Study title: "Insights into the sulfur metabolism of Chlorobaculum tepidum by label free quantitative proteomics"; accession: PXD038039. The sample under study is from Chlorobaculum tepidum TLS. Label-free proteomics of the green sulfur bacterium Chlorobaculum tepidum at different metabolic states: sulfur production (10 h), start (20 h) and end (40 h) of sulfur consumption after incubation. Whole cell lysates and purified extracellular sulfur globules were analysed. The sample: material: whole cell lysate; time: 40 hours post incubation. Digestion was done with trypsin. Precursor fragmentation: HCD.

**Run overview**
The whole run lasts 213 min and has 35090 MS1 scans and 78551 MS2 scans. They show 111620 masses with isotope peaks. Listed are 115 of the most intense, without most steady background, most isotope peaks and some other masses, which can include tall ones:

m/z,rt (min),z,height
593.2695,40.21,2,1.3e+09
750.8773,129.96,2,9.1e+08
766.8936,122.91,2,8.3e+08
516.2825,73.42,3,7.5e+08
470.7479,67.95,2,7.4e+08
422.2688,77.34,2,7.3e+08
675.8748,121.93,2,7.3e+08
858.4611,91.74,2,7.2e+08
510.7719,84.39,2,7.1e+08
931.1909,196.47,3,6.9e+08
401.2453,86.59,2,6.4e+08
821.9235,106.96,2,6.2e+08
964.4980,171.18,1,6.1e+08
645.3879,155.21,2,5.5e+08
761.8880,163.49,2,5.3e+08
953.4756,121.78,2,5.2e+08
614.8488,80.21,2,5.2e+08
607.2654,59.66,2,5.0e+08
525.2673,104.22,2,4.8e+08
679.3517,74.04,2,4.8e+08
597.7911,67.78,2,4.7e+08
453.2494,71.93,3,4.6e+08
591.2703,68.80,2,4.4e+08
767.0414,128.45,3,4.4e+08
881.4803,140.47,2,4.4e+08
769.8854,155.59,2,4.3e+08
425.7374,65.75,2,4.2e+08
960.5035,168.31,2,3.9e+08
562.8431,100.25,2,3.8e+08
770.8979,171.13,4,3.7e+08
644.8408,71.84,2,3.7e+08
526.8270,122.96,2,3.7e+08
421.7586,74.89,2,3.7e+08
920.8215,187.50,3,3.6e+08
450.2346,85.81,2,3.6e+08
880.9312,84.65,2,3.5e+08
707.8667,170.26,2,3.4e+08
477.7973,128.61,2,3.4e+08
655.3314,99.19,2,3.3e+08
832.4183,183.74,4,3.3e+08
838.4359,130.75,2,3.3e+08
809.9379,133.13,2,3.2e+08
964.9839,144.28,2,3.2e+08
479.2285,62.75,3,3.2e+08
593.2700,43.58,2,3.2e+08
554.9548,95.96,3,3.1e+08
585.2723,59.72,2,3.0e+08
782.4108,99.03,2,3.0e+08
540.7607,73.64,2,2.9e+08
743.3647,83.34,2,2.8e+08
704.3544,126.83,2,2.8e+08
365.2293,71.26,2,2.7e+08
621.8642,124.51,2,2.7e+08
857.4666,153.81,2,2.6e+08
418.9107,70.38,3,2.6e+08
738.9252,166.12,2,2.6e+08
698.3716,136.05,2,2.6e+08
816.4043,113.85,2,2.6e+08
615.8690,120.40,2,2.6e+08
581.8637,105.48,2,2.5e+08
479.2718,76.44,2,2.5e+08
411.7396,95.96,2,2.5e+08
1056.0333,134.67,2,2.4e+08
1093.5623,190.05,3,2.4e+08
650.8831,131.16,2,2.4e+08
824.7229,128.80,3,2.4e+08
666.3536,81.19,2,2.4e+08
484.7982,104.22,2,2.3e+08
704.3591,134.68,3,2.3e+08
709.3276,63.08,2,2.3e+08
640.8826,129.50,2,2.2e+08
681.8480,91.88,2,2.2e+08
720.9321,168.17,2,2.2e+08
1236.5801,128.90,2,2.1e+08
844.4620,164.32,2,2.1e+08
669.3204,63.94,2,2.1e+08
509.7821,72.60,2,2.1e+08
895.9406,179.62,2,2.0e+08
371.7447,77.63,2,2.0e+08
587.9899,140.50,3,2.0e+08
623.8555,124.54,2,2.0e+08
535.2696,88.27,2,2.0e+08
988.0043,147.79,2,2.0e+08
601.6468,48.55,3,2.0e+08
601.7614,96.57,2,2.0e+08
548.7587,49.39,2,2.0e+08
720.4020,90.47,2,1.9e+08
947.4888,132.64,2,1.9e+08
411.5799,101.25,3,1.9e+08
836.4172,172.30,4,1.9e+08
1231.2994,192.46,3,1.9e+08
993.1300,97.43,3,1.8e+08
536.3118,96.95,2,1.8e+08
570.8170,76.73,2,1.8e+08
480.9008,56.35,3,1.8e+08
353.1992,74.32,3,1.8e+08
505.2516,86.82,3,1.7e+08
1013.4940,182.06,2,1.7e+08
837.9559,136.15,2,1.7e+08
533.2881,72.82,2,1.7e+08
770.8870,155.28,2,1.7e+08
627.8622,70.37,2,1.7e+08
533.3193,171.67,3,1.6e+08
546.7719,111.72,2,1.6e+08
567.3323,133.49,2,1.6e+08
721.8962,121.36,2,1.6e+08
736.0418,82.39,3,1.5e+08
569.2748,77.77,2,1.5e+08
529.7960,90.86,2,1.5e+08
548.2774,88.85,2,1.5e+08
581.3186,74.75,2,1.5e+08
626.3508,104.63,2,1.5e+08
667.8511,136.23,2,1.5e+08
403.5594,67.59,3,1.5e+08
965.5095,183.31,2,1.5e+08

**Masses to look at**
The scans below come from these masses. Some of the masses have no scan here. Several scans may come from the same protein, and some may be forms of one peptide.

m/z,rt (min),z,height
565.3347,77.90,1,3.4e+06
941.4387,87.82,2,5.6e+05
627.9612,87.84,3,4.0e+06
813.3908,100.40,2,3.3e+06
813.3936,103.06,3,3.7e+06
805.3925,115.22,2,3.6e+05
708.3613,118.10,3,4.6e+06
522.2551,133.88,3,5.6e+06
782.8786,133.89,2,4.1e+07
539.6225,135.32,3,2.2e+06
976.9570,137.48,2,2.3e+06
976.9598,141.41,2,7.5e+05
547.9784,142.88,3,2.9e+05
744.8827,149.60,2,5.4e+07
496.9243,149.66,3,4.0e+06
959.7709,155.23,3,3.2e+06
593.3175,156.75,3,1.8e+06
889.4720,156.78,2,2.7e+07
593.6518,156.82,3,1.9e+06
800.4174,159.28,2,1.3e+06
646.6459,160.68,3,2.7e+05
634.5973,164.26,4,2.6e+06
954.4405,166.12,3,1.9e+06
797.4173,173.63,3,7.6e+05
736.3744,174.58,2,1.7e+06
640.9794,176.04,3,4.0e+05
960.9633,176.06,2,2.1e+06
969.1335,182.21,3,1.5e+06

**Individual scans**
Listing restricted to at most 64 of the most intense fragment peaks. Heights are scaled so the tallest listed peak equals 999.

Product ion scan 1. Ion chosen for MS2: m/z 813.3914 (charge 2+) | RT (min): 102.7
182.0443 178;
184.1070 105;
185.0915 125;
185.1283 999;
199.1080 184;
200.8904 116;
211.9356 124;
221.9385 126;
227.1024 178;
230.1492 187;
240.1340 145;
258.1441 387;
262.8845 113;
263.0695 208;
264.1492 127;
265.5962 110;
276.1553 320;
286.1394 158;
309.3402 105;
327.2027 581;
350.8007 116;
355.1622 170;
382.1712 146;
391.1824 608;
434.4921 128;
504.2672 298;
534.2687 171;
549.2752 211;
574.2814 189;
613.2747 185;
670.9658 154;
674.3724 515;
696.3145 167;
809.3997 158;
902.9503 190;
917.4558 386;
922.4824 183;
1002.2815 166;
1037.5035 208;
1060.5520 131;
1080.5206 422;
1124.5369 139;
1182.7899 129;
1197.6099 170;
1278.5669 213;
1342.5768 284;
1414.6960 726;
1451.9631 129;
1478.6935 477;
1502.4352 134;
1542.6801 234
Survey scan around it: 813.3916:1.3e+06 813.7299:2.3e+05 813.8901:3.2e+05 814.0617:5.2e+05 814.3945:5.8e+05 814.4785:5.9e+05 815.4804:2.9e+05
Fragment annotation: y2 = 276.16, y3 = 391.18, y4 = 504.27, y6 = 674.37, y8 = 917.46, y9 = 1080.52, y11 = 1342.58, b2 = 185.13, y2-H2O = 258.14, internal AVD = 286.14
Assignment: IAVDM(+15.99)YNEGLIDEK (99%)
Protein: Pyruvate, phosphate dikinase (ppd, Q8KBV0)

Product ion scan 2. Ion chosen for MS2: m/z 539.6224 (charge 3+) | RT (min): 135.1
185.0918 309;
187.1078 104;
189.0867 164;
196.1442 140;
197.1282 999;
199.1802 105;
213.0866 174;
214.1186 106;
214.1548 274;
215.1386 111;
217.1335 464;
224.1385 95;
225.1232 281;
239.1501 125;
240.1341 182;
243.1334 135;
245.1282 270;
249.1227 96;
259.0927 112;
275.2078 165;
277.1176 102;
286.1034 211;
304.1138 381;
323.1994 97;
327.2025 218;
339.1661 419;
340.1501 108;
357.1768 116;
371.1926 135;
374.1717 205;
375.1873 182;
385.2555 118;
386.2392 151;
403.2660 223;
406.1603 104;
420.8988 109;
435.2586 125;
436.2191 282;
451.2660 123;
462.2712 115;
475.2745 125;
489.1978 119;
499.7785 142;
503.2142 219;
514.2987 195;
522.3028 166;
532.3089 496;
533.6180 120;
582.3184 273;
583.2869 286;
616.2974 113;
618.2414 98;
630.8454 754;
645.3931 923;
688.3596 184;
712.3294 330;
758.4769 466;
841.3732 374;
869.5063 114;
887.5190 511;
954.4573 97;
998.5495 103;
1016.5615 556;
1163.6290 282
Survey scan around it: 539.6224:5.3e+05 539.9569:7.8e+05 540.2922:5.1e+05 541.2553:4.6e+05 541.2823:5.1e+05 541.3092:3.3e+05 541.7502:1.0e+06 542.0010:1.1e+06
Fragment annotation: y2 = 275.21, y3 = 403.27, y4 = 532.31, y5 = 645.39, y5^2 = 323.20, y6 = 758.48, y7 = 887.52, y8 = 1016.56, y9 = 1163.63, y9^2 = 582.32, y10^2 = 630.85, y10^3 = 420.90, y11^2 = 688.36, b3 = 357.18, y3-H2O = 385.26, y3-NH3 = 386.24, y4-H2O = 514.30, y7-H2O = 869.51, y7-H2O^2 = 435.26, y8-H2O = 998.55, y8-H2O^2 = 499.78, b2-H2O = 224.14, b2-NH3 = 225.12, b3-H2O = 339.17, b3-NH3 = 340.15, b4-H2O = 436.22, b5-H2O = 583.29, b6-H2O = 712.33, b7-H2O = 841.37, b8-H2O = 954.46, a2 = 214.15, precursor-H2O^3 = 533.62, internal DP-CO = 185.09, internal DP = 213.09, internal EI-CO = 215.14, internal PF-CO = 217.13, internal EI = 243.13, internal PF = 245.13, internal FE-CO = 249.12, internal EE = 259.09, internal FE = 277.12, internal LEQ = 371.19, internal PFE = 374.17, internal FEE = 406.16, internal DPFE = 489.20, internal PFEE = 503.21, internal PFEEI = 616.30
Assignment: QIDPFEEILEQKK (99%)
Protein: Pyruvate, phosphate dikinase (ppd, Q8KBV0)

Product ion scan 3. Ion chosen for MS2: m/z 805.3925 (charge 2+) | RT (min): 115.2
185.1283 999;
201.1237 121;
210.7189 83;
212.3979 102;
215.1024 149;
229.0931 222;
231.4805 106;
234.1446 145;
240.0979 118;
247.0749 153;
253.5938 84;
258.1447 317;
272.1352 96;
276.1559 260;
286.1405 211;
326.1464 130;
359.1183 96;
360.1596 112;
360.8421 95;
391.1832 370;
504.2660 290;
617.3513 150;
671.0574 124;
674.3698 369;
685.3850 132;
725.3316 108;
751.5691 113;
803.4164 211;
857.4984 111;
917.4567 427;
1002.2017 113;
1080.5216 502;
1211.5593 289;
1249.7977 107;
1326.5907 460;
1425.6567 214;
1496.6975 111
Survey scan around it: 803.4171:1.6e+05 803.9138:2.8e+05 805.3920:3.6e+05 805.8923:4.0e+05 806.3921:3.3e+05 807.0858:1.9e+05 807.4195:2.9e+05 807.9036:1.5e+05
Relative to scan 1, this peptide measures about 16.00 Da lighter. Shared peaks include scan 1's b2, y2, y3, y4, y6, y8 and y9. Moved by the same mass: that scan's y11 to 1326.59.
Fragment annotation: y2 = 276.16, y3 = 391.18, y4 = 504.27, y5 = 617.35, y6 = 674.37, y7 = 803.42, y8 = 917.46, y9 = 1080.52, y10 = 1211.56, y11 = 1326.59, y12 = 1425.66, y13 = 1496.70, b2 = 185.13, y2-H2O = 258.14, internal VD = 215.10, internal DM = 247.07, internal AVD = 286.14
Assignment: IAVDMYNEGLIDEK (99%)
Protein: Pyruvate, phosphate dikinase (ppd, Q8KBV0)

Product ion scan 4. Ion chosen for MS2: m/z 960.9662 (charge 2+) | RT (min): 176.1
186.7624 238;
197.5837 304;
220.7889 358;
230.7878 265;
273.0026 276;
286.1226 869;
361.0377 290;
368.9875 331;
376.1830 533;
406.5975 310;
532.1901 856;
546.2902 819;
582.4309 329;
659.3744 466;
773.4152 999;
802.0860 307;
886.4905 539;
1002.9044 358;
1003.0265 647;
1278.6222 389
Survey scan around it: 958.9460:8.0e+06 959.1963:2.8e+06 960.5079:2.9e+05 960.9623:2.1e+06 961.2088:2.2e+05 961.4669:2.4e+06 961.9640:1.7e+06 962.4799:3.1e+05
Fragment annotation: y3 = 376.18, y5 = 546.29, y6 = 659.37, y7 = 773.42, y8 = 886.49, internal MPG = 286.12, internal PGMMD = 532.19
Assignment: ASMPGMMDTILNLGLNDK (90%)
Protein: Pyruvate, phosphate dikinase (ppd, Q8KBV0)

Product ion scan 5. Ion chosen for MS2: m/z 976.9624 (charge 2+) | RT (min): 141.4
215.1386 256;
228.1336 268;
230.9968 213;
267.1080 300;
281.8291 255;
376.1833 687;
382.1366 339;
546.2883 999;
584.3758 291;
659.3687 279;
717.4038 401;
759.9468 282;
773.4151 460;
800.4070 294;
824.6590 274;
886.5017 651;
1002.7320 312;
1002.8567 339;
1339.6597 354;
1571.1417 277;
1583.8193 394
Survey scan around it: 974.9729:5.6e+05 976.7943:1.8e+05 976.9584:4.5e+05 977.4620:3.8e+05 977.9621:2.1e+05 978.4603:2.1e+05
Against scan 4, the neutral mass is about 31.99 Da heavier. The peaks in common include that scan's y3, y5, y6, y7 and y8.
Fragment annotation: y3 = 376.18, y5 = 546.29, y6 = 659.37, y7 = 773.42, y8 = 886.50
Assignment: ASMPGM(+15.99)M(+15.99)DTILNLGLNDK (70%); else ASM(+15.99)PGMM(+15.99)DTILNLGLNDK (10%); else ASM(+15.99)PGM(+15.99)MDTILNLGLNDK (5%)
Protein: Pyruvate, phosphate dikinase (ppd, Q8KBV0)

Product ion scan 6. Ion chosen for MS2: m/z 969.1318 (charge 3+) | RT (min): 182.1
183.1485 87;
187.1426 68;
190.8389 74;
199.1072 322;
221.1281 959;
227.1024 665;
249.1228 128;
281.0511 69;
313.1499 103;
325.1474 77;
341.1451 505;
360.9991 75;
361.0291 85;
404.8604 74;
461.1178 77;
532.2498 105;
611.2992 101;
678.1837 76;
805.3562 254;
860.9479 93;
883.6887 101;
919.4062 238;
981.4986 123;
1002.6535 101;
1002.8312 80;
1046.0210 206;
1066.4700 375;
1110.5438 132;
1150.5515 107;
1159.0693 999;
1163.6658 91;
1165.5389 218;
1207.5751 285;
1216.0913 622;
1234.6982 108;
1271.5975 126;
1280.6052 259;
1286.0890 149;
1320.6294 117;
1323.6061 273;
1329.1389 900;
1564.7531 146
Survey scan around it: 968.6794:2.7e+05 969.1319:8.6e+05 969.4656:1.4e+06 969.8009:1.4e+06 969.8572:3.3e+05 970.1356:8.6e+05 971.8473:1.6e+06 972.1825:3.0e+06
Fragment annotation: y4 = 532.25, y6 = 805.36, y7 = 919.41, y8 = 1066.47, y9 = 1165.54, y11 = 1323.61, y14 = 1564.75, y17^2 = 981.50, y18^2 = 1046.02, y19^2 = 1110.54, y20^2 = 1159.07, y21^2 = 1216.09, y22^2 = 1280.61, y23^2 = 1329.14, b2 = 249.12, y20-NH3^2 = 1150.55, y21-NH3^2 = 1207.58, y22-H2O^2 = 1271.60, y23-NH3^2 = 1320.63, a2 = 221.13, internal PE-CO = 199.11, internal PE = 227.10, internal PEN = 341.15
Assignment: TFPENPEEQLRGAISAVFNSWNNER (99%)
Protein: Pyruvate, phosphate dikinase (ppd, Q8KBV0)

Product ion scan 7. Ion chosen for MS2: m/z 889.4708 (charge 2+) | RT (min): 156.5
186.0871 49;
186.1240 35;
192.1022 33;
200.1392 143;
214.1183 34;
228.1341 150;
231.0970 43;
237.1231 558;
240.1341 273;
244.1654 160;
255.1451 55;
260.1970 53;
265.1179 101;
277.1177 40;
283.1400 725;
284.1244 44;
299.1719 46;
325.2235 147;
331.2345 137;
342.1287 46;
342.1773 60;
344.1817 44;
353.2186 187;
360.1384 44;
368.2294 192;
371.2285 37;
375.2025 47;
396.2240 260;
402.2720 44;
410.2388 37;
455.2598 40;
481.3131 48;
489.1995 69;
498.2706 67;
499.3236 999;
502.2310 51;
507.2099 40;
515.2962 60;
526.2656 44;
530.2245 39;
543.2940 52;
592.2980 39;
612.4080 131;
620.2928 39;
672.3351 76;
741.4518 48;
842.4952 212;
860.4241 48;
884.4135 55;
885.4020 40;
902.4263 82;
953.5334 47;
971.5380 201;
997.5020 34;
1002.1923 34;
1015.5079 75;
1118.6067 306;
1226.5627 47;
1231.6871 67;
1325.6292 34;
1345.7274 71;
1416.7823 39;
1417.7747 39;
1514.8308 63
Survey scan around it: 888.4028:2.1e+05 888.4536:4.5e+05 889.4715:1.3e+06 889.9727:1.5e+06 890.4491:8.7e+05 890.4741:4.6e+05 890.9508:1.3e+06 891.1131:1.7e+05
Fragment annotation: y2 = 260.20, y3 = 331.23, y4 = 402.27, y5 = 499.32, y6 = 612.41, y7 = 741.45, y8 = 842.50, y9 = 971.54, y10 = 1118.61, y11 = 1231.69, y12 = 1345.73, y13 = 1416.78, b2 = 265.12, y9-H2O = 953.53, b5-NH3 = 530.22, a2 = 237.12, internal AN = 186.09, internal ET = 231.10, internal PAA = 240.13, internal FE = 277.12, internal PAN = 283.14, internal ANL = 299.17, internal ETE-H2O = 342.13, internal TEI = 344.18, internal IPAA = 353.22, internal ETE = 360.14, internal NLF = 375.20, internal PANL = 396.22, internal FETE = 507.21, internal PANLF = 543.29, internal PANLFE = 672.34, y13+i = 1417.77
Assignment: TYPANLFETEIPAALK (99%)
Protein: Pyruvate, phosphate dikinase (ppd, Q8KBV0)
Probable second peptide in the scan: AGVNIVNDISGFSFDPK/2 at m/z 890.45, with b3 = 228.13, y2 = 244.17, b4 = 342.18, b5 = 455.26, y8 = 884.41, y9 = 997.50, y11 = 1226.56, y12 = 1325.63

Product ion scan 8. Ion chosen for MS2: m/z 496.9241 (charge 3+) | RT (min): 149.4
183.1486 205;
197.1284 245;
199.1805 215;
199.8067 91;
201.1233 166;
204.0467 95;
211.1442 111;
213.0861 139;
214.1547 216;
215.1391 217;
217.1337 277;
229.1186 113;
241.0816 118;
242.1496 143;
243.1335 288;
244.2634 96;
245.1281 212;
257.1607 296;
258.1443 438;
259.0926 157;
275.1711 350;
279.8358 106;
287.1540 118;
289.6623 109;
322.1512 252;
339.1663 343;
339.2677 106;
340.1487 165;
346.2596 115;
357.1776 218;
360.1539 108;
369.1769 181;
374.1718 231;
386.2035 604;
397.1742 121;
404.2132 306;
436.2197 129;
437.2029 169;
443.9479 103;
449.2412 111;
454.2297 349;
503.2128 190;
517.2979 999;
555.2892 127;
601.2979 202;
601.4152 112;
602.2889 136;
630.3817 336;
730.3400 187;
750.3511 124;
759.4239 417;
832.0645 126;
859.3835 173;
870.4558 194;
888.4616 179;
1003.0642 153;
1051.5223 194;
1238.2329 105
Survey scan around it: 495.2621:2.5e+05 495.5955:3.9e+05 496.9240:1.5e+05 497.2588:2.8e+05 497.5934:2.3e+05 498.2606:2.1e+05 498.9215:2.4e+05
Relative to scan 2, this peptide measures about 128.09 Da lighter. The peaks in common include scan 2's b3. Shifted by that mass: scan 2's y3 to 275.17 (y2 here), y4 to 404.21 (y3 here), y5 to 517.30 (y4 here), y6 to 630.38 (y5 here), y7 to 759.42 (y6 here).
Fragment annotation: y2 = 275.17, y3 = 404.21, y4 = 517.30, y5 = 630.38, y6 = 759.42, y7 = 888.46, b2 = 242.15, b3 = 357.18, b4 = 454.23, b5 = 601.30, b6 = 730.34, b7 = 859.38, y2-H2O = 257.16, y2-NH3 = 258.14, y3-H2O = 386.20, y7-H2O = 870.46, b3-H2O = 339.17, b3-NH3 = 340.15, b4-H2O = 436.22, b4-NH3 = 437.20, a2 = 214.15, internal ID-CO = 201.12, internal DP = 213.09, internal EI-CO = 215.14, internal PF-CO = 217.13, internal ID = 229.12, internal EE-H2O = 241.08, internal EI = 243.13, internal PF = 245.13, internal EE = 259.09, internal DPF = 360.15, internal PFE = 374.17, internal PFEE = 503.21
Assignment: QIDPFEEILEQK (99%)
Protein: Pyruvate, phosphate dikinase (ppd, Q8KBV0)

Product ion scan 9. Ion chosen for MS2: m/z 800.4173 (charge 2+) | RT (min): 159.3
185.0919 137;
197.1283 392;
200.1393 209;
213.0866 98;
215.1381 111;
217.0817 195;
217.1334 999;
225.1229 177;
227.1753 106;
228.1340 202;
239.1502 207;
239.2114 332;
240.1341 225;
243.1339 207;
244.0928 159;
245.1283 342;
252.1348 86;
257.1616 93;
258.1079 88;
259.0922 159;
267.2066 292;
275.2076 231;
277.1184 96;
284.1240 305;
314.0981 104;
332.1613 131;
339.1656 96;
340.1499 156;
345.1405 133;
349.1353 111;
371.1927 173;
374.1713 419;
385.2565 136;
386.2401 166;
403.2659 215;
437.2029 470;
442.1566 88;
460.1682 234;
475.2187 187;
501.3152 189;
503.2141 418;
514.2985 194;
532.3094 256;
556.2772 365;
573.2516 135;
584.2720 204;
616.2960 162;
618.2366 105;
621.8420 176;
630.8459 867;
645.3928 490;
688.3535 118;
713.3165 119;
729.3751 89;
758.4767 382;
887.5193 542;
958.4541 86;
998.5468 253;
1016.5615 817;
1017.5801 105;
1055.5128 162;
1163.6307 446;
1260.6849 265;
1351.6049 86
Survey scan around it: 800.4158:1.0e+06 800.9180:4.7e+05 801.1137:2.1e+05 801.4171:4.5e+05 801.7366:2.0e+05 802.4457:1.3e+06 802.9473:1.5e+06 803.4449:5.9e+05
Compared with scan 2, this peptide measures about 17.03 Da lighter. Recurring here: that scan's y4, y5, y6, y7, y8, y9, y10^2 and y11^2. Moved by the same mass: that scan's b3 to 340.15.
Fragment annotation: y2 = 275.21, y3 = 403.27, y4 = 532.31, y5 = 645.39, y6 = 758.48, y7 = 887.52, y8 = 1016.56, y9 = 1163.63, y10 = 1260.68, y10^2 = 630.85, y11^2 = 688.35, b2 = 225.12, b3 = 340.15, b4 = 437.20, b5 = 584.27, b6 = 713.32, y3-H2O = 385.26, y3-NH3 = 386.24, y4-H2O = 514.30, y8-H2O = 998.55, y10-H2O^2 = 621.84, a2 = 197.13, a5 = 556.28, internal DP-CO = 185.09, internal DP = 213.09, internal EI-CO = 215.14, internal PF-CO = 217.13, internal IL = 227.18, internal EI = 243.13, internal PF = 245.13, internal QK = 257.16, internal EQ = 258.11, internal EE = 259.09, internal FE = 277.12, internal LEQ = 371.19, internal PFE = 374.17, internal PFEE = 503.21, internal PFEEI = 616.30
Assignment: (-17.03)-QIDPFEEILEQKK (99%)
Protein: Pyruvate, phosphate dikinase (ppd, Q8KBV0)

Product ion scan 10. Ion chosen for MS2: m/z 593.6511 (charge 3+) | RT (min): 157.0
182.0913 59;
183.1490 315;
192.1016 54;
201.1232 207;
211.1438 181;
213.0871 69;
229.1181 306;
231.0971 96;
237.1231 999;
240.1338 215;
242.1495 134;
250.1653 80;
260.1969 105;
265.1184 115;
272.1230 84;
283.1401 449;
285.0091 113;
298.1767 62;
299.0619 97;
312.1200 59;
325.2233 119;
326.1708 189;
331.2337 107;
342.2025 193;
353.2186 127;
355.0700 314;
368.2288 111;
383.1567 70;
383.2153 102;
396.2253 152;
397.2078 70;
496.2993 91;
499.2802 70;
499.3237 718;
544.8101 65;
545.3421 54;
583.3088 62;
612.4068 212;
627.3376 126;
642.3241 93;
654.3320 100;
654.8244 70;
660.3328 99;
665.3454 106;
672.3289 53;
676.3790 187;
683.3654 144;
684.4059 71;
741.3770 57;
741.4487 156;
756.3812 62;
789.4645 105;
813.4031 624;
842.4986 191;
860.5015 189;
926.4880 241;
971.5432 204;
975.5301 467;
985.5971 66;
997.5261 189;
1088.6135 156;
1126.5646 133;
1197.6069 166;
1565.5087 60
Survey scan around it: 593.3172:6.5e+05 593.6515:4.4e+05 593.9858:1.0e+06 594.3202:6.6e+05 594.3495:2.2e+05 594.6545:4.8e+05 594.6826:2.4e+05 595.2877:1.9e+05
Fragment annotation: y2 = 260.20, y3 = 331.23, y5 = 499.32, y5^2 = 250.17, y6 = 612.41, y7 = 741.45, y8 = 842.50, y9 = 971.54, b2 = 265.12, b6 = 660.33, b6-H2O = 642.32, a2 = 237.12, internal PAA = 240.13, internal PAN = 283.14, internal IPAA = 353.22, internal PANL = 396.23
Assignment: TYPANLFETEIPAALK as its M+1 isotope (99%)
Protein: Pyruvate, phosphate dikinase (ppd, Q8KBV0)

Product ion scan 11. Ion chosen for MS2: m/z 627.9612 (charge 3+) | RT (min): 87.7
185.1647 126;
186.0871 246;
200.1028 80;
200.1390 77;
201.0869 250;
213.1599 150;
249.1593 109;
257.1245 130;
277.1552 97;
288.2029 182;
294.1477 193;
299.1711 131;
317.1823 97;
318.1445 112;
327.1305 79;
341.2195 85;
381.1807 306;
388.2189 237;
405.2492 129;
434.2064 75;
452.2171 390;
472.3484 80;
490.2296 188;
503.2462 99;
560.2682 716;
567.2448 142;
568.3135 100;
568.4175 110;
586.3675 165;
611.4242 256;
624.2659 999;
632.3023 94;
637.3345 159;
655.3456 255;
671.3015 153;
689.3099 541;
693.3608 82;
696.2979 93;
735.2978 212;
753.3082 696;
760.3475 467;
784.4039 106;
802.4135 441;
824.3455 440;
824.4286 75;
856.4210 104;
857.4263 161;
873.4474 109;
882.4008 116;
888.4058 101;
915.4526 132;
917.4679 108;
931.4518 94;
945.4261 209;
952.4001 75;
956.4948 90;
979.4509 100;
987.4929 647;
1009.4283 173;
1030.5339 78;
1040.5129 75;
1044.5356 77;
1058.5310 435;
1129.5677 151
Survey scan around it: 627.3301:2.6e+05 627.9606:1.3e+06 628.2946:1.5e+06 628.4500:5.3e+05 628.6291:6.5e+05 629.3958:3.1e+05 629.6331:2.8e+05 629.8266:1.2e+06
Fragment annotation: y2 = 294.15, y3 = 381.18, y4 = 452.22, y5 = 567.24, y6 = 624.27, y7 = 753.31, y8 = 824.35, y10 = 952.40, y11 = 1009.43, b3 = 405.25, b4 = 568.31, b5 = 655.35, b6 = 802.41, b7 = 873.45, b9 = 987.49, b10 = 1058.53, b11 = 1129.57, y3-CH4SO = 317.18, y4-H2O = 434.21, y5-CH4SO = 503.25, y6-CH4SO = 560.27, y7-CH4SO = 689.31, y7-H2O = 735.30, y8-CH4SO = 760.35, y10-CH4SO = 888.41, y11-CH4SO = 945.43, b3-NH3 = 388.22, b5-H2O = 637.33, b6-H2O = 784.40, b7-NH3 = 856.42, b10-H2O = 1040.51, a10 = 1030.53, internal AGG = 186.09, internal GAA = 200.10, internal AE = 201.09, internal YI-CO = 249.16, internal AGGA = 257.12, internal YI = 277.16
Assignment: KYIYSFAGGAAEGDASM(+15.99)K (99%)
Protein: Pyruvate, phosphate dikinase (ppd, Q8KBV0)

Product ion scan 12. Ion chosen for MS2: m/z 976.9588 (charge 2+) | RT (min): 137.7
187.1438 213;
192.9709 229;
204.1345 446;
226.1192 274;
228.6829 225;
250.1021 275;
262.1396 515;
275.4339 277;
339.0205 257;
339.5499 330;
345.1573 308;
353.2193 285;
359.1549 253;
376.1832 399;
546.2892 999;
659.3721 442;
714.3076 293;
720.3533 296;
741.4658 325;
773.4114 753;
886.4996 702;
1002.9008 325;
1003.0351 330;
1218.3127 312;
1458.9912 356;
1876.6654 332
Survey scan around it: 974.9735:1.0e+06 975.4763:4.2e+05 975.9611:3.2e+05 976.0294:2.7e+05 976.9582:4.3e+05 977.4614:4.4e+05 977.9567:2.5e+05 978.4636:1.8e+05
Against scan 4, the neutral mass is about 31.99 Da heavier. The peaks in common include scan 4's y3, y5, y6, y7 and y8.
Fragment annotation: y2 = 262.14, y3 = 376.18, y5 = 546.29, y6 = 659.37, y7 = 773.41, y8 = 886.50, y3-NH3 = 359.15
Assignment: ASMPGM(+15.99)M(+15.99)DTILNLGLNDK (75%); else ASM(+15.99)PGMM(+15.99)DTILNLGLNDK (10%); else ASM(+15.99)PGM(+15.99)MDTILNLGLNDK (5%)
Protein: Pyruvate, phosphate dikinase (ppd, Q8KBV0)

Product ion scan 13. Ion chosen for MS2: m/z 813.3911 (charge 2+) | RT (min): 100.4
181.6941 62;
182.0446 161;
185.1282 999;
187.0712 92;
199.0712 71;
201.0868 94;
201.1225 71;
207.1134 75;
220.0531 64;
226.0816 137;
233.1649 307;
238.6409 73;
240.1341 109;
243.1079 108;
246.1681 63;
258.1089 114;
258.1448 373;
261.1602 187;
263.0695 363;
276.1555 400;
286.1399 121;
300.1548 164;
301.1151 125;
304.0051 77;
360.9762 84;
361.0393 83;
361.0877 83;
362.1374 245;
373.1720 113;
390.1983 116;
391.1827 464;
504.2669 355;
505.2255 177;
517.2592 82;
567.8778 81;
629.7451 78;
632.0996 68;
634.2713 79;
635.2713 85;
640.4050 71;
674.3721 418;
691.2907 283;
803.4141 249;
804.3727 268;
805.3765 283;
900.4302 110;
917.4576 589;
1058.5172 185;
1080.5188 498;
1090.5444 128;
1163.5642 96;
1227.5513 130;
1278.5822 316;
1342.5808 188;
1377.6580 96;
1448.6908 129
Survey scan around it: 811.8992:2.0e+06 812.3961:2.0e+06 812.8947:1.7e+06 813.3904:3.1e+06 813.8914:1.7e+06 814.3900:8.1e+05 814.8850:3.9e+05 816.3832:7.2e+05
Same precursor as scan 1, but 2 min earlier. Shared peaks include scan 1's b2, y2, y3, y4, y6, y8, y9 and y11.
Fragment annotation: y2 = 276.16, y3 = 391.18, y4 = 504.27, y6 = 674.37, y7 = 803.41, y8 = 917.46, y9 = 1080.52, y10 = 1227.55, y11 = 1342.58, b2 = 185.13, y2-H2O = 258.14, y3-H2O = 373.17, y8-NH3 = 900.43, y10-CH4SO = 1163.56, y11-CH4SO = 1278.58, y12-CH4SO = 1377.66, y13-CH4SO = 1448.69, b10-CH4SO = 1058.52, internal EG = 187.07, internal DM(+15.99) = 263.07, internal AVD = 286.14, internal EGL = 300.15, internal NEG = 301.12, internal VDM(+15.99) = 362.14
Assignment: IAVDM(+15.99)YNEGLIDEK (99%)
Protein: Pyruvate, phosphate dikinase (ppd, Q8KBV0)

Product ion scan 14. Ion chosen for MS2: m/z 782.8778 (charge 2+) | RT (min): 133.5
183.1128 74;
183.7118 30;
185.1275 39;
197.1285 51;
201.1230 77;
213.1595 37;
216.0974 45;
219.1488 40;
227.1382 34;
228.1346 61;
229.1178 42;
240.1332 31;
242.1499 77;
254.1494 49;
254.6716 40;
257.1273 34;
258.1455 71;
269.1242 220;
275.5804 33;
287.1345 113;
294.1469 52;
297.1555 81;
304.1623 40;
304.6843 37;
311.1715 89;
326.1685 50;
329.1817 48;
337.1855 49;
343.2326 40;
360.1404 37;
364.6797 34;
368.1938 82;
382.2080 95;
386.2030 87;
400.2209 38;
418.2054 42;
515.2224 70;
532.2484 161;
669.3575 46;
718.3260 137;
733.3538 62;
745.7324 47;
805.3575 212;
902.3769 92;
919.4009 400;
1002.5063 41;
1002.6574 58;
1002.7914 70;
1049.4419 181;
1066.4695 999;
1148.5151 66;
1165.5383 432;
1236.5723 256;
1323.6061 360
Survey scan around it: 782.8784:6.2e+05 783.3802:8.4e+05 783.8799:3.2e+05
Relative to scan 6, the neutral mass is about 1340.63 Da lighter. Recurring here: scan 6's y4, y6, y7, y8, y9 and y11.
Fragment annotation: y2 = 304.16, y3 = 418.21, y4 = 532.25, y5 = 718.33, y6 = 805.36, y7 = 919.40, y8 = 1066.47, y9 = 1165.54, y10 = 1236.57, y11 = 1323.61, b3 = 242.15, b4 = 329.18, b5 = 400.22, y2-NH3 = 287.13, y4-NH3 = 515.22, y7-NH3 = 902.38, y8-NH3 = 1049.44, y9-NH3 = 1148.52, b4-H2O = 311.17, b5-H2O = 382.21, internal IS-H2O = 183.11, internal AI = 185.13, internal IS = 201.12, internal SAV-H2O = 240.13, internal SAV = 258.15
Assignment: GAISAVFNSWNNER (99%)
Protein: Pyruvate, phosphate dikinase (ppd, Q8KBV0)

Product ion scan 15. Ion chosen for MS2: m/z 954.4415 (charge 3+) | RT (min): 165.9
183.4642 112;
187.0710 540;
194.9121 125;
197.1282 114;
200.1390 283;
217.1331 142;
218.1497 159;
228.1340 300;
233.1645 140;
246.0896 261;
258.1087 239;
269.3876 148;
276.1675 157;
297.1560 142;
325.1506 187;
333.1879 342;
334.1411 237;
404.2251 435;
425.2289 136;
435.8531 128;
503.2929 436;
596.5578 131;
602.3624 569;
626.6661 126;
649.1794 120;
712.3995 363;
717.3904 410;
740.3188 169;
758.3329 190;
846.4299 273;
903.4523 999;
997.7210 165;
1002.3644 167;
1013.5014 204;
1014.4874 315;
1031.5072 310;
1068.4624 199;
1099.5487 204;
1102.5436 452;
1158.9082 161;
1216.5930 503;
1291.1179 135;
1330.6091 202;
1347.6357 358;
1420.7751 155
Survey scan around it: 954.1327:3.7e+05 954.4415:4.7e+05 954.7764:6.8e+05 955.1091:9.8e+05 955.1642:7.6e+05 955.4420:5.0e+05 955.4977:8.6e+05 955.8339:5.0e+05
Fragment annotation: y2 = 276.17, y3 = 333.19, y4 = 404.23, y5 = 503.29, y6 = 602.36, y7 = 717.39, y8 = 846.43, y9 = 903.45, y10 = 1031.51, y11 = 1102.54, y12 = 1216.59, y13 = 1347.64, b2 = 187.07, b3 = 258.11, b8 = 758.33, b10 = 1068.46, y10-H2O = 1013.50, y10-NH3 = 1014.49, y13-NH3 = 1330.61, b8-H2O = 740.32, internal NI-CO = 200.14, internal NI = 228.13, internal MN = 246.09, internal GEF = 334.14
Assignment: DAATGDNIFYGEFLMNAQGEDVVAGTR (99%)
Protein: Pyruvate, phosphate dikinase (ppd, Q8KBV0)

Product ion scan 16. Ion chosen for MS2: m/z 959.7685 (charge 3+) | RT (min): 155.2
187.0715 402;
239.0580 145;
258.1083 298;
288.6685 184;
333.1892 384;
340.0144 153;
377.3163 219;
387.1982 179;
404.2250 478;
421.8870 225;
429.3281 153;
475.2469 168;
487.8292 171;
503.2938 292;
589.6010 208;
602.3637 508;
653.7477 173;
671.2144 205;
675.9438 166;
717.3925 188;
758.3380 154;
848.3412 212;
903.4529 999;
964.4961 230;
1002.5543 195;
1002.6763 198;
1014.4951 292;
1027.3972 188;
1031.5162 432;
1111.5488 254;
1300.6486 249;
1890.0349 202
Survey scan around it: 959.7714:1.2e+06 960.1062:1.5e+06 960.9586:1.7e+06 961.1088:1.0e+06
Relative to scan 15, the neutral mass is about 15.98 Da heavier. Shared peaks include that scan's b8, y3, y4, y5, y6, y7, y9 and y10.
Fragment annotation: y3 = 333.19, y4 = 404.23, y5 = 503.29, y6 = 602.36, y7 = 717.39, y9 = 903.45, y10 = 1031.52, b2 = 187.07, b3 = 258.11, b8 = 758.34, y4-NH3 = 387.20, y10-NH3 = 1014.50
Assignment: DAATGDNIFYGEFLM(+15.99)NAQGEDVVAGTR (90%)
Protein: Pyruvate, phosphate dikinase (ppd, Q8KBV0)

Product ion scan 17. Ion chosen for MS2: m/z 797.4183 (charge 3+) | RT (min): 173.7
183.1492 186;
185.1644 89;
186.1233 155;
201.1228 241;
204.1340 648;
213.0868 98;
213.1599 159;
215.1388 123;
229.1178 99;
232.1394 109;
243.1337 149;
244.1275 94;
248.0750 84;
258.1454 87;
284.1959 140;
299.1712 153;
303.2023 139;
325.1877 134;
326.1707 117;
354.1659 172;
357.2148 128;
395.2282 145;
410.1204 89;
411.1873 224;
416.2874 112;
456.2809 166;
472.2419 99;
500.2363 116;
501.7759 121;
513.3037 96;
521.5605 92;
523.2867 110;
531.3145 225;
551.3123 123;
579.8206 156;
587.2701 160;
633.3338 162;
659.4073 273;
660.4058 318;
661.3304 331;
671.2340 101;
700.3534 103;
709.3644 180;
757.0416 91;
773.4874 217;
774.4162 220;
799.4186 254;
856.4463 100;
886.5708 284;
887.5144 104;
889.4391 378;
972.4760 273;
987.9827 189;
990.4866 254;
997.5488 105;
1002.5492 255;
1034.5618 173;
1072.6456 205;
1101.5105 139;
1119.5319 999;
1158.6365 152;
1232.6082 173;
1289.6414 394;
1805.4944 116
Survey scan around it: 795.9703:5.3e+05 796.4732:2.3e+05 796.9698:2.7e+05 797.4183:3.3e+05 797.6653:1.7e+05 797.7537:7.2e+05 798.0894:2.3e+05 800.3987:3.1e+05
Fragment annotation: y2 = 204.13, y3 = 303.20, y4 = 416.29, y5 = 531.31, y6 = 659.41, y8 = 887.51, y9 = 1002.55, y9^2 = 501.78, y10^2 = 551.31, y11 = 1158.64, y11^2 = 579.82, b3 = 354.17, b4 = 411.19, b6 = 661.33, b7 = 774.42, b8 = 889.44, b9 = 990.49, b10 = 1119.53, b11 = 1232.61, b12 = 1289.64, b18^2 = 987.98, y2-H2O = 186.12, y5-H2O = 513.30, b9-H2O = 972.48, b10-H2O = 1101.51, a2 = 213.09, a3 = 326.17, a6 = 633.33, internal LV-CO = 185.16, internal LD-CO = 201.12, internal LV = 213.16, internal EL-CO = 215.14, internal LD = 229.12, internal EL = 243.13, internal KD = 244.13, internal LGI = 284.20, internal DLK = 357.21, internal KDLV = 456.28, internal DDLK = 472.24
Assignment: (-17.03)-QELGIHLDTELGVDDLKDLVGK (99%)
Protein: Pyruvate, phosphate dikinase (ppd, Q8KBV0)

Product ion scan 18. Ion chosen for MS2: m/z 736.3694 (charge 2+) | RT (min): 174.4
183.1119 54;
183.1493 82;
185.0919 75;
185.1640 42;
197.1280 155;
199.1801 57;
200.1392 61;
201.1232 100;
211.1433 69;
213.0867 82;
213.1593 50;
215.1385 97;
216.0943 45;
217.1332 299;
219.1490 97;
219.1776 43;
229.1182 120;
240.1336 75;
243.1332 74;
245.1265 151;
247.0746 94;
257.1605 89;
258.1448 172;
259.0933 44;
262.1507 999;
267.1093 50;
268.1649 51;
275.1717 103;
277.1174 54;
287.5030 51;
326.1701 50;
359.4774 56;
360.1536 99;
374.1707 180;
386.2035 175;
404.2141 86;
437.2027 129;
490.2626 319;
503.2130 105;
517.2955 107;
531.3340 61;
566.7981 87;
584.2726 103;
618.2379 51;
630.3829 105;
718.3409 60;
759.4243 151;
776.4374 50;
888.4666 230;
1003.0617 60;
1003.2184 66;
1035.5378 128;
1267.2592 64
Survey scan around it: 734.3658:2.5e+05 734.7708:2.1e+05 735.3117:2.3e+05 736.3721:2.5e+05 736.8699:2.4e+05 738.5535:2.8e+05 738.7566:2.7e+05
Against scan 8, this peptide measures about 17.03 Da lighter. Shared peaks include scan 8's y2, y3, y4, y5, y6 and y7. Moved by the same mass: scan 8's b4 to 437.20, b5 to 584.27.
Fragment annotation: y2 = 275.17, y3 = 404.21, y4 = 517.30, y5 = 630.38, y6 = 759.42, y7 = 888.47, y8 = 1035.54, y9^2 = 566.80, b4 = 437.20, b5 = 584.27, y2-H2O = 257.16, y2-NH3 = 258.14, y3-H2O = 386.20, a2 = 197.13, internal IDP = 326.17, internal DPF = 360.15, internal PFE = 374.17, internal PFEE = 503.21
Assignment: (-17.03)-QIDPFEEILEQK (99%)
Protein: Pyruvate, phosphate dikinase (ppd, Q8KBV0)

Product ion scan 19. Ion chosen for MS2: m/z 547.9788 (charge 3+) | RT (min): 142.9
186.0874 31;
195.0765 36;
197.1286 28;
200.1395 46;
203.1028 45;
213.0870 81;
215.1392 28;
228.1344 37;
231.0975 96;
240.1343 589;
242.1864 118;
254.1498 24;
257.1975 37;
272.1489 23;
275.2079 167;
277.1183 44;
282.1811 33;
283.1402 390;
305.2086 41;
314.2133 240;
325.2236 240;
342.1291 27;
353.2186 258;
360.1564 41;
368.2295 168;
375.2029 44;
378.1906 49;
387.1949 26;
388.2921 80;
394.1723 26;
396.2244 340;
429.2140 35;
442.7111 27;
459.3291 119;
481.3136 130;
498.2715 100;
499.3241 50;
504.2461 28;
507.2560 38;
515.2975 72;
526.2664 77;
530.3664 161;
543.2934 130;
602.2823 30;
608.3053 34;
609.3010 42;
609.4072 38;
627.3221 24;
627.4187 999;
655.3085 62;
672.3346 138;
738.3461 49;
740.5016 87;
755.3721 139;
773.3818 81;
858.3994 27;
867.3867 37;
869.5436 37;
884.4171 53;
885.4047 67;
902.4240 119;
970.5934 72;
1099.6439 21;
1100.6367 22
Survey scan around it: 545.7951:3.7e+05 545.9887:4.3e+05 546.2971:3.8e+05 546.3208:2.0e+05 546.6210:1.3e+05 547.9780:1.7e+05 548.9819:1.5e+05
Fragment annotation: y2 = 275.21, y3 = 388.29, y4 = 459.33, y5 = 530.37, y6 = 627.42, y6^2 = 314.21, y7 = 740.50, y8 = 869.54, y9 = 970.59, y10 = 1099.64, b3 = 283.14, b4 = 396.22, b5 = 543.29, b6 = 672.33, b7 = 773.38, b8 = 902.42, y2-H2O = 257.20, b5-NH3 = 526.27, b6-NH3 = 655.31, b7-H2O = 755.37, b8-H2O = 884.42, b8-NH3 = 885.40, a4 = 368.23, a5 = 515.30, internal AN = 186.09, internal NL-CO = 200.14, internal ET-CO = 203.10, internal ET-H2O = 213.09, internal NL = 228.13, internal ET = 231.10, internal PAA = 240.13, internal LK = 242.19, internal FE = 277.12, internal IPA = 282.18, internal IPAA = 353.22, internal NLF = 375.20, internal PAALK = 481.31, internal NLFE = 504.25
Assignment: PANLFETEIPAALKK (99%)
Protein: Pyruvate, phosphate dikinase (ppd, Q8KBV0)

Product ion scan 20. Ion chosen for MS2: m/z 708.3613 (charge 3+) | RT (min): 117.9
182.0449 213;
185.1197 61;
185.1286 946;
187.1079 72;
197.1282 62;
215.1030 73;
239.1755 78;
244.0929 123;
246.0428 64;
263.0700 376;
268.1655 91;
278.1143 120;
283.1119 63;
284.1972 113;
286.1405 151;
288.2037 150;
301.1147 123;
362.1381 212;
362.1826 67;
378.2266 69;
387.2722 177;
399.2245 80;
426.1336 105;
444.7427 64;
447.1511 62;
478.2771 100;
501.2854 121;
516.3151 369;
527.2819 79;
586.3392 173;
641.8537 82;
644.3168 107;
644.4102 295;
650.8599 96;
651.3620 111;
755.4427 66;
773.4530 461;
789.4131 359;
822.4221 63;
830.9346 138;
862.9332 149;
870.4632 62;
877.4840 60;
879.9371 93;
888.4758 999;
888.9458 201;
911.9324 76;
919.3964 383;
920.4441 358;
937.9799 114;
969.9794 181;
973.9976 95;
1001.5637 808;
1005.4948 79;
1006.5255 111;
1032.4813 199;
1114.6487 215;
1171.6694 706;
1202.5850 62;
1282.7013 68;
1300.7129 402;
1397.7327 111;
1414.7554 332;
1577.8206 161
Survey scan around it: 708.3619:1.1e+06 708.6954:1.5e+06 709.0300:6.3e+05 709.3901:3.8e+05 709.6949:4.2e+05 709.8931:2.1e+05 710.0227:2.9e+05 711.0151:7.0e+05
Compared with scan 1, this peptide measures about 497.29 Da heavier. The peaks in common include scan 1's b2. Moved by the same mass: that scan's y2 to 773.45 (y6 here), y3 to 888.48 (y7 here), y4 to 1001.56 (y8 here), y6 to 1171.67 (y10 here), y8 to 1414.76 (y12 here).
Fragment annotation: y2 = 288.20, y3 = 387.27, y4 = 516.32, y5 = 644.41, y6 = 773.45, y7 = 888.48, y7^2 = 444.74, y8 = 1001.56, y8^2 = 501.29, y9 = 1114.65, y10 = 1171.67, y10^2 = 586.34, y11 = 1300.71, y11^2 = 650.86, y12 = 1414.76, y13 = 1577.82, y13^2 = 789.41, y14^2 = 862.93, y15^2 = 920.44, y16^2 = 969.98, y17^2 = 1005.49, b2 = 185.13, b3 = 284.20, b4 = 399.22, y6-H2O = 755.44, y6-H2O^2 = 378.23, y7-H2O = 870.46, y11-H2O = 1282.70, y11-H2O^2 = 641.85, y12-NH3 = 1397.73, y14-CH4SO^2 = 830.93, y15-NH3^2 = 911.93, y16-CH4SO^2 = 937.98, internal VD-CO = 187.11, internal VD = 215.10, internal NE = 244.09, internal DM(+15.99) = 263.07, internal YN = 278.11, internal AVD = 286.14, internal NEG = 301.11, internal VDM(+15.99) = 362.14, internal DM(+15.99)Y = 426.13, y11^2+i = 651.36
Assignment: IAVDM(+15.99)YNEGLIDEKEVLR (99%)
Protein: Pyruvate, phosphate dikinase (ppd, Q8KBV0)

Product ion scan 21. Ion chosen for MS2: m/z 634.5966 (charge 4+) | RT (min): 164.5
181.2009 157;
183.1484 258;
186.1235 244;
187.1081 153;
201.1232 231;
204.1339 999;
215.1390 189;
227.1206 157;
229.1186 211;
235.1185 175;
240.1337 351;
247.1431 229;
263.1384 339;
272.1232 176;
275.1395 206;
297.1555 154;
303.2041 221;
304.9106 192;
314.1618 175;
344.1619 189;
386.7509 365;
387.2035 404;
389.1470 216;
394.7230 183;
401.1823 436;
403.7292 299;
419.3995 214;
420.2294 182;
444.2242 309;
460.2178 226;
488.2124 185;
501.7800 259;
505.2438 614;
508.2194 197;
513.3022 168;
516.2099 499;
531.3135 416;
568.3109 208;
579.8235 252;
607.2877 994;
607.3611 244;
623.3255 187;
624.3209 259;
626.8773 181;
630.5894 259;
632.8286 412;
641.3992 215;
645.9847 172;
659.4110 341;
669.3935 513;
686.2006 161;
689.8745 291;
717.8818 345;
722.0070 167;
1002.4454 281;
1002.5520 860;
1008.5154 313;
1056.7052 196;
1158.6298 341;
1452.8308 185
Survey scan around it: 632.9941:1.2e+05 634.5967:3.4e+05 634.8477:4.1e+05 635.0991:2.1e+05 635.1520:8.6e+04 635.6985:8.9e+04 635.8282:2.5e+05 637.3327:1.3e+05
Against scan 17, the neutral mass is about 145.12 Da heavier. The peaks in common include that scan's y2, y3, y5, y6, y9, y9^2, y11 and y11^2.
Fragment annotation: y2 = 204.13, y3 = 303.20, y5 = 531.31, y6 = 659.41, y7^2 = 386.75, y9 = 1002.55, y9^2 = 501.78, y11 = 1158.63, y11^2 = 579.82, b6 = 669.39, b7^2 = 403.73, b10^2 = 568.31, b11^2 = 632.83, b13^2 = 717.88, y2-H2O = 186.12, y2-NH3 = 187.11, y5-H2O = 513.30, y6-H2O = 641.40, b2-NH3 = 240.13, b7-H2O^2 = 394.72, b11-NH3^2 = 624.32, internal LD-CO = 201.12, internal LD = 229.12, internal GVD = 272.12
Assignment: KQELGIHLDTELGVDDLKDLVGK (99%)
Protein: Pyruvate, phosphate dikinase (ppd, Q8KBV0)

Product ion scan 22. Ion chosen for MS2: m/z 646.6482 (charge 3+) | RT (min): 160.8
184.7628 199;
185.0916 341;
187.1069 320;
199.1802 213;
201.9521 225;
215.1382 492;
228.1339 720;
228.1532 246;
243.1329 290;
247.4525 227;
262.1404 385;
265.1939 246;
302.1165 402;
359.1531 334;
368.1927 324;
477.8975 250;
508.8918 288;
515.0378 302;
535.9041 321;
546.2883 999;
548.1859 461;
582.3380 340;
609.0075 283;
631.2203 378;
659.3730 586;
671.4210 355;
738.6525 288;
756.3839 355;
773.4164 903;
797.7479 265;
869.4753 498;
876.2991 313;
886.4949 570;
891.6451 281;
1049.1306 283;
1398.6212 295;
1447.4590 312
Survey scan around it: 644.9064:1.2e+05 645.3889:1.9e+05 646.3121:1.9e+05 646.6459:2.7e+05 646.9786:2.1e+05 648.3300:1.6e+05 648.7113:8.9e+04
Fragment annotation: y2 = 262.14, y5 = 546.29, y6 = 659.37, y7 = 773.42, y8 = 886.49, y3-NH3 = 359.15, y7-NH3 = 756.38, y8-NH3 = 869.48, internal PGMM(+15.99)D = 548.19
Assignment: ASMPGMM(+15.99)DTILNLGLNDK as its M+1 isotope (35%); else ASMPGM(+15.99)MDTILNLGLNDK as its M+1 isotope (30%); else ASM(+15.99)PGMMDTILNLGLNDK as its M+1 isotope (15%); else ASMP(+15.99)GMMDTILNLGLNDK as its M+1 isotope (5%)
Protein: Pyruvate, phosphate dikinase (ppd, Q8KBV0)

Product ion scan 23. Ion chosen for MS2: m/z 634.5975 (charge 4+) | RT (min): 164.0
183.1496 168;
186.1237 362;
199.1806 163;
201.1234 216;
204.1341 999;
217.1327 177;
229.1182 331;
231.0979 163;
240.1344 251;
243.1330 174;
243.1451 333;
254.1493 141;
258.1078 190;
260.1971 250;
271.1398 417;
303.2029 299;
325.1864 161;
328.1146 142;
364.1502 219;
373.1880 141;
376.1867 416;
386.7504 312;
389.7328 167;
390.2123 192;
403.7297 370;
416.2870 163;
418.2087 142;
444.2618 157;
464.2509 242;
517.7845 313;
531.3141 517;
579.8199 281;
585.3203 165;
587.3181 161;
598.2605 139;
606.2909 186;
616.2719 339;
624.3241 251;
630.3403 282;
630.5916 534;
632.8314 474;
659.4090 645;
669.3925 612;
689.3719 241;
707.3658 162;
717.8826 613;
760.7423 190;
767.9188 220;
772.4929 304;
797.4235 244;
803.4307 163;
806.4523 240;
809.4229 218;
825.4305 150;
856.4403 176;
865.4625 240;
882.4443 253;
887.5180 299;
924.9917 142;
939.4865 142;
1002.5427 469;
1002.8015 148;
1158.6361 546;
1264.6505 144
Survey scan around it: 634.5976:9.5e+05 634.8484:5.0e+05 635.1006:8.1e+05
The same precursor as scan 21. Shared peaks include scan 21's y2, y3, y5, y6, y7^2, y9, y11 and y11^2.
Fragment annotation: y2 = 204.13, y3 = 303.20, y4 = 416.29, y5 = 531.31, y6 = 659.41, y7 = 772.49, y7^2 = 386.75, y8 = 887.52, y8^2 = 444.26, y9 = 1002.54, y11 = 1158.64, y11^2 = 579.82, y16^2 = 865.46, b6 = 669.39, b7 = 806.45, b7^2 = 403.73, b9^2 = 517.78, b11 = 1264.65, b11^2 = 632.83, b12^2 = 689.37, b13^2 = 717.88, b16^2 = 882.44, b19^3 = 707.37, y2-H2O = 186.12, y17-H2O^2 = 924.99, b2-NH3 = 240.13, precursor-NH3^4 = 630.34, internal LD-CO = 201.12, internal LD = 229.12, internal TE = 231.10, internal EL = 243.13, internal QE = 258.11, precursor-NH3^4+i = 630.59
Assignment: KQELGIHLDTELGVDDLKDLVGK (99%)
Protein: Pyruvate, phosphate dikinase (ppd, Q8KBV0)

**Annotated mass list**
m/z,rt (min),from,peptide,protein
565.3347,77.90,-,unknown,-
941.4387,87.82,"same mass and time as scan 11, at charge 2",KYIYSFAGGAAEGDASM(+15.99)K,ppd
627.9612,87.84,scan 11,KYIYSFAGGAAEGDASM(+15.99)K,ppd
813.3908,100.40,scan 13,IAVDM(+15.99)YNEGLIDEK,ppd
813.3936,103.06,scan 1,IAVDM(+15.99)YNEGLIDEK,ppd
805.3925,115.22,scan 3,IAVDMYNEGLIDEK,ppd
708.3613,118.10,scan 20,IAVDM(+15.99)YNEGLIDEKEVLR,ppd
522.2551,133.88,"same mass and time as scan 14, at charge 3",GAISAVFNSWNNER,ppd
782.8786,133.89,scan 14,GAISAVFNSWNNER,ppd
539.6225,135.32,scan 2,QIDPFEEILEQKK,ppd
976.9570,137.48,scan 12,ASMPGM(+15.99)M(+15.99)DTILNLGLNDK (site uncertain),ppd
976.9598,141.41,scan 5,ASMPGM(+15.99)M(+15.99)DTILNLGLNDK (site uncertain),ppd
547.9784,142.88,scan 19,PANLFETEIPAALKK,ppd
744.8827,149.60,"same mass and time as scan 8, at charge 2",QIDPFEEILEQK,ppd
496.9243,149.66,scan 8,QIDPFEEILEQK,ppd
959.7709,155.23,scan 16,DAATGDNIFYGEFLM(+15.99)NAQGEDVVAGTR,ppd
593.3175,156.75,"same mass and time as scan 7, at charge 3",TYPANLFETEIPAALK,ppd
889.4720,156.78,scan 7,TYPANLFETEIPAALK,ppd
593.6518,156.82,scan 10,TYPANLFETEIPAALK as its M+1 isotope,ppd
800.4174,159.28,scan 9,(-17.03)-QIDPFEEILEQKK,ppd
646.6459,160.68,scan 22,ASMPGMM(+15.99)DTILNLGLNDK as its M+1 isotope (site uncertain),ppd
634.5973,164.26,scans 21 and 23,KQELGIHLDTELGVDDLKDLVGK,ppd
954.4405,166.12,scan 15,DAATGDNIFYGEFLMNAQGEDVVAGTR,ppd
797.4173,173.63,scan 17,(-17.03)-QELGIHLDTELGVDDLKDLVGK,ppd
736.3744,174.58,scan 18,(-17.03)-QIDPFEEILEQK,ppd
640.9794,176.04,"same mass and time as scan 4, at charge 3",ASMPGMMDTILNLGLNDK,ppd
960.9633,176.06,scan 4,ASMPGMMDTILNLGLNDK,ppd
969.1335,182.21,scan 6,TFPENPEEQLRGAISAVFNSWNNER,ppd

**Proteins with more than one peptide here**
- Scans 1, 2, 3, 4, 5, 6, 7, 8, 9, 10, 11, 12, 13, 14, 15, 16, 17, 18, 19, 20, 21, 22 and 23: 13 peptides of Pyruvate, phosphate dikinase (ppd, Q8KBV0). These scans cover residues 15-32, 72-88, 114-131, 171-205, 217-241, 282-308 and 371-388 of its 915 residues.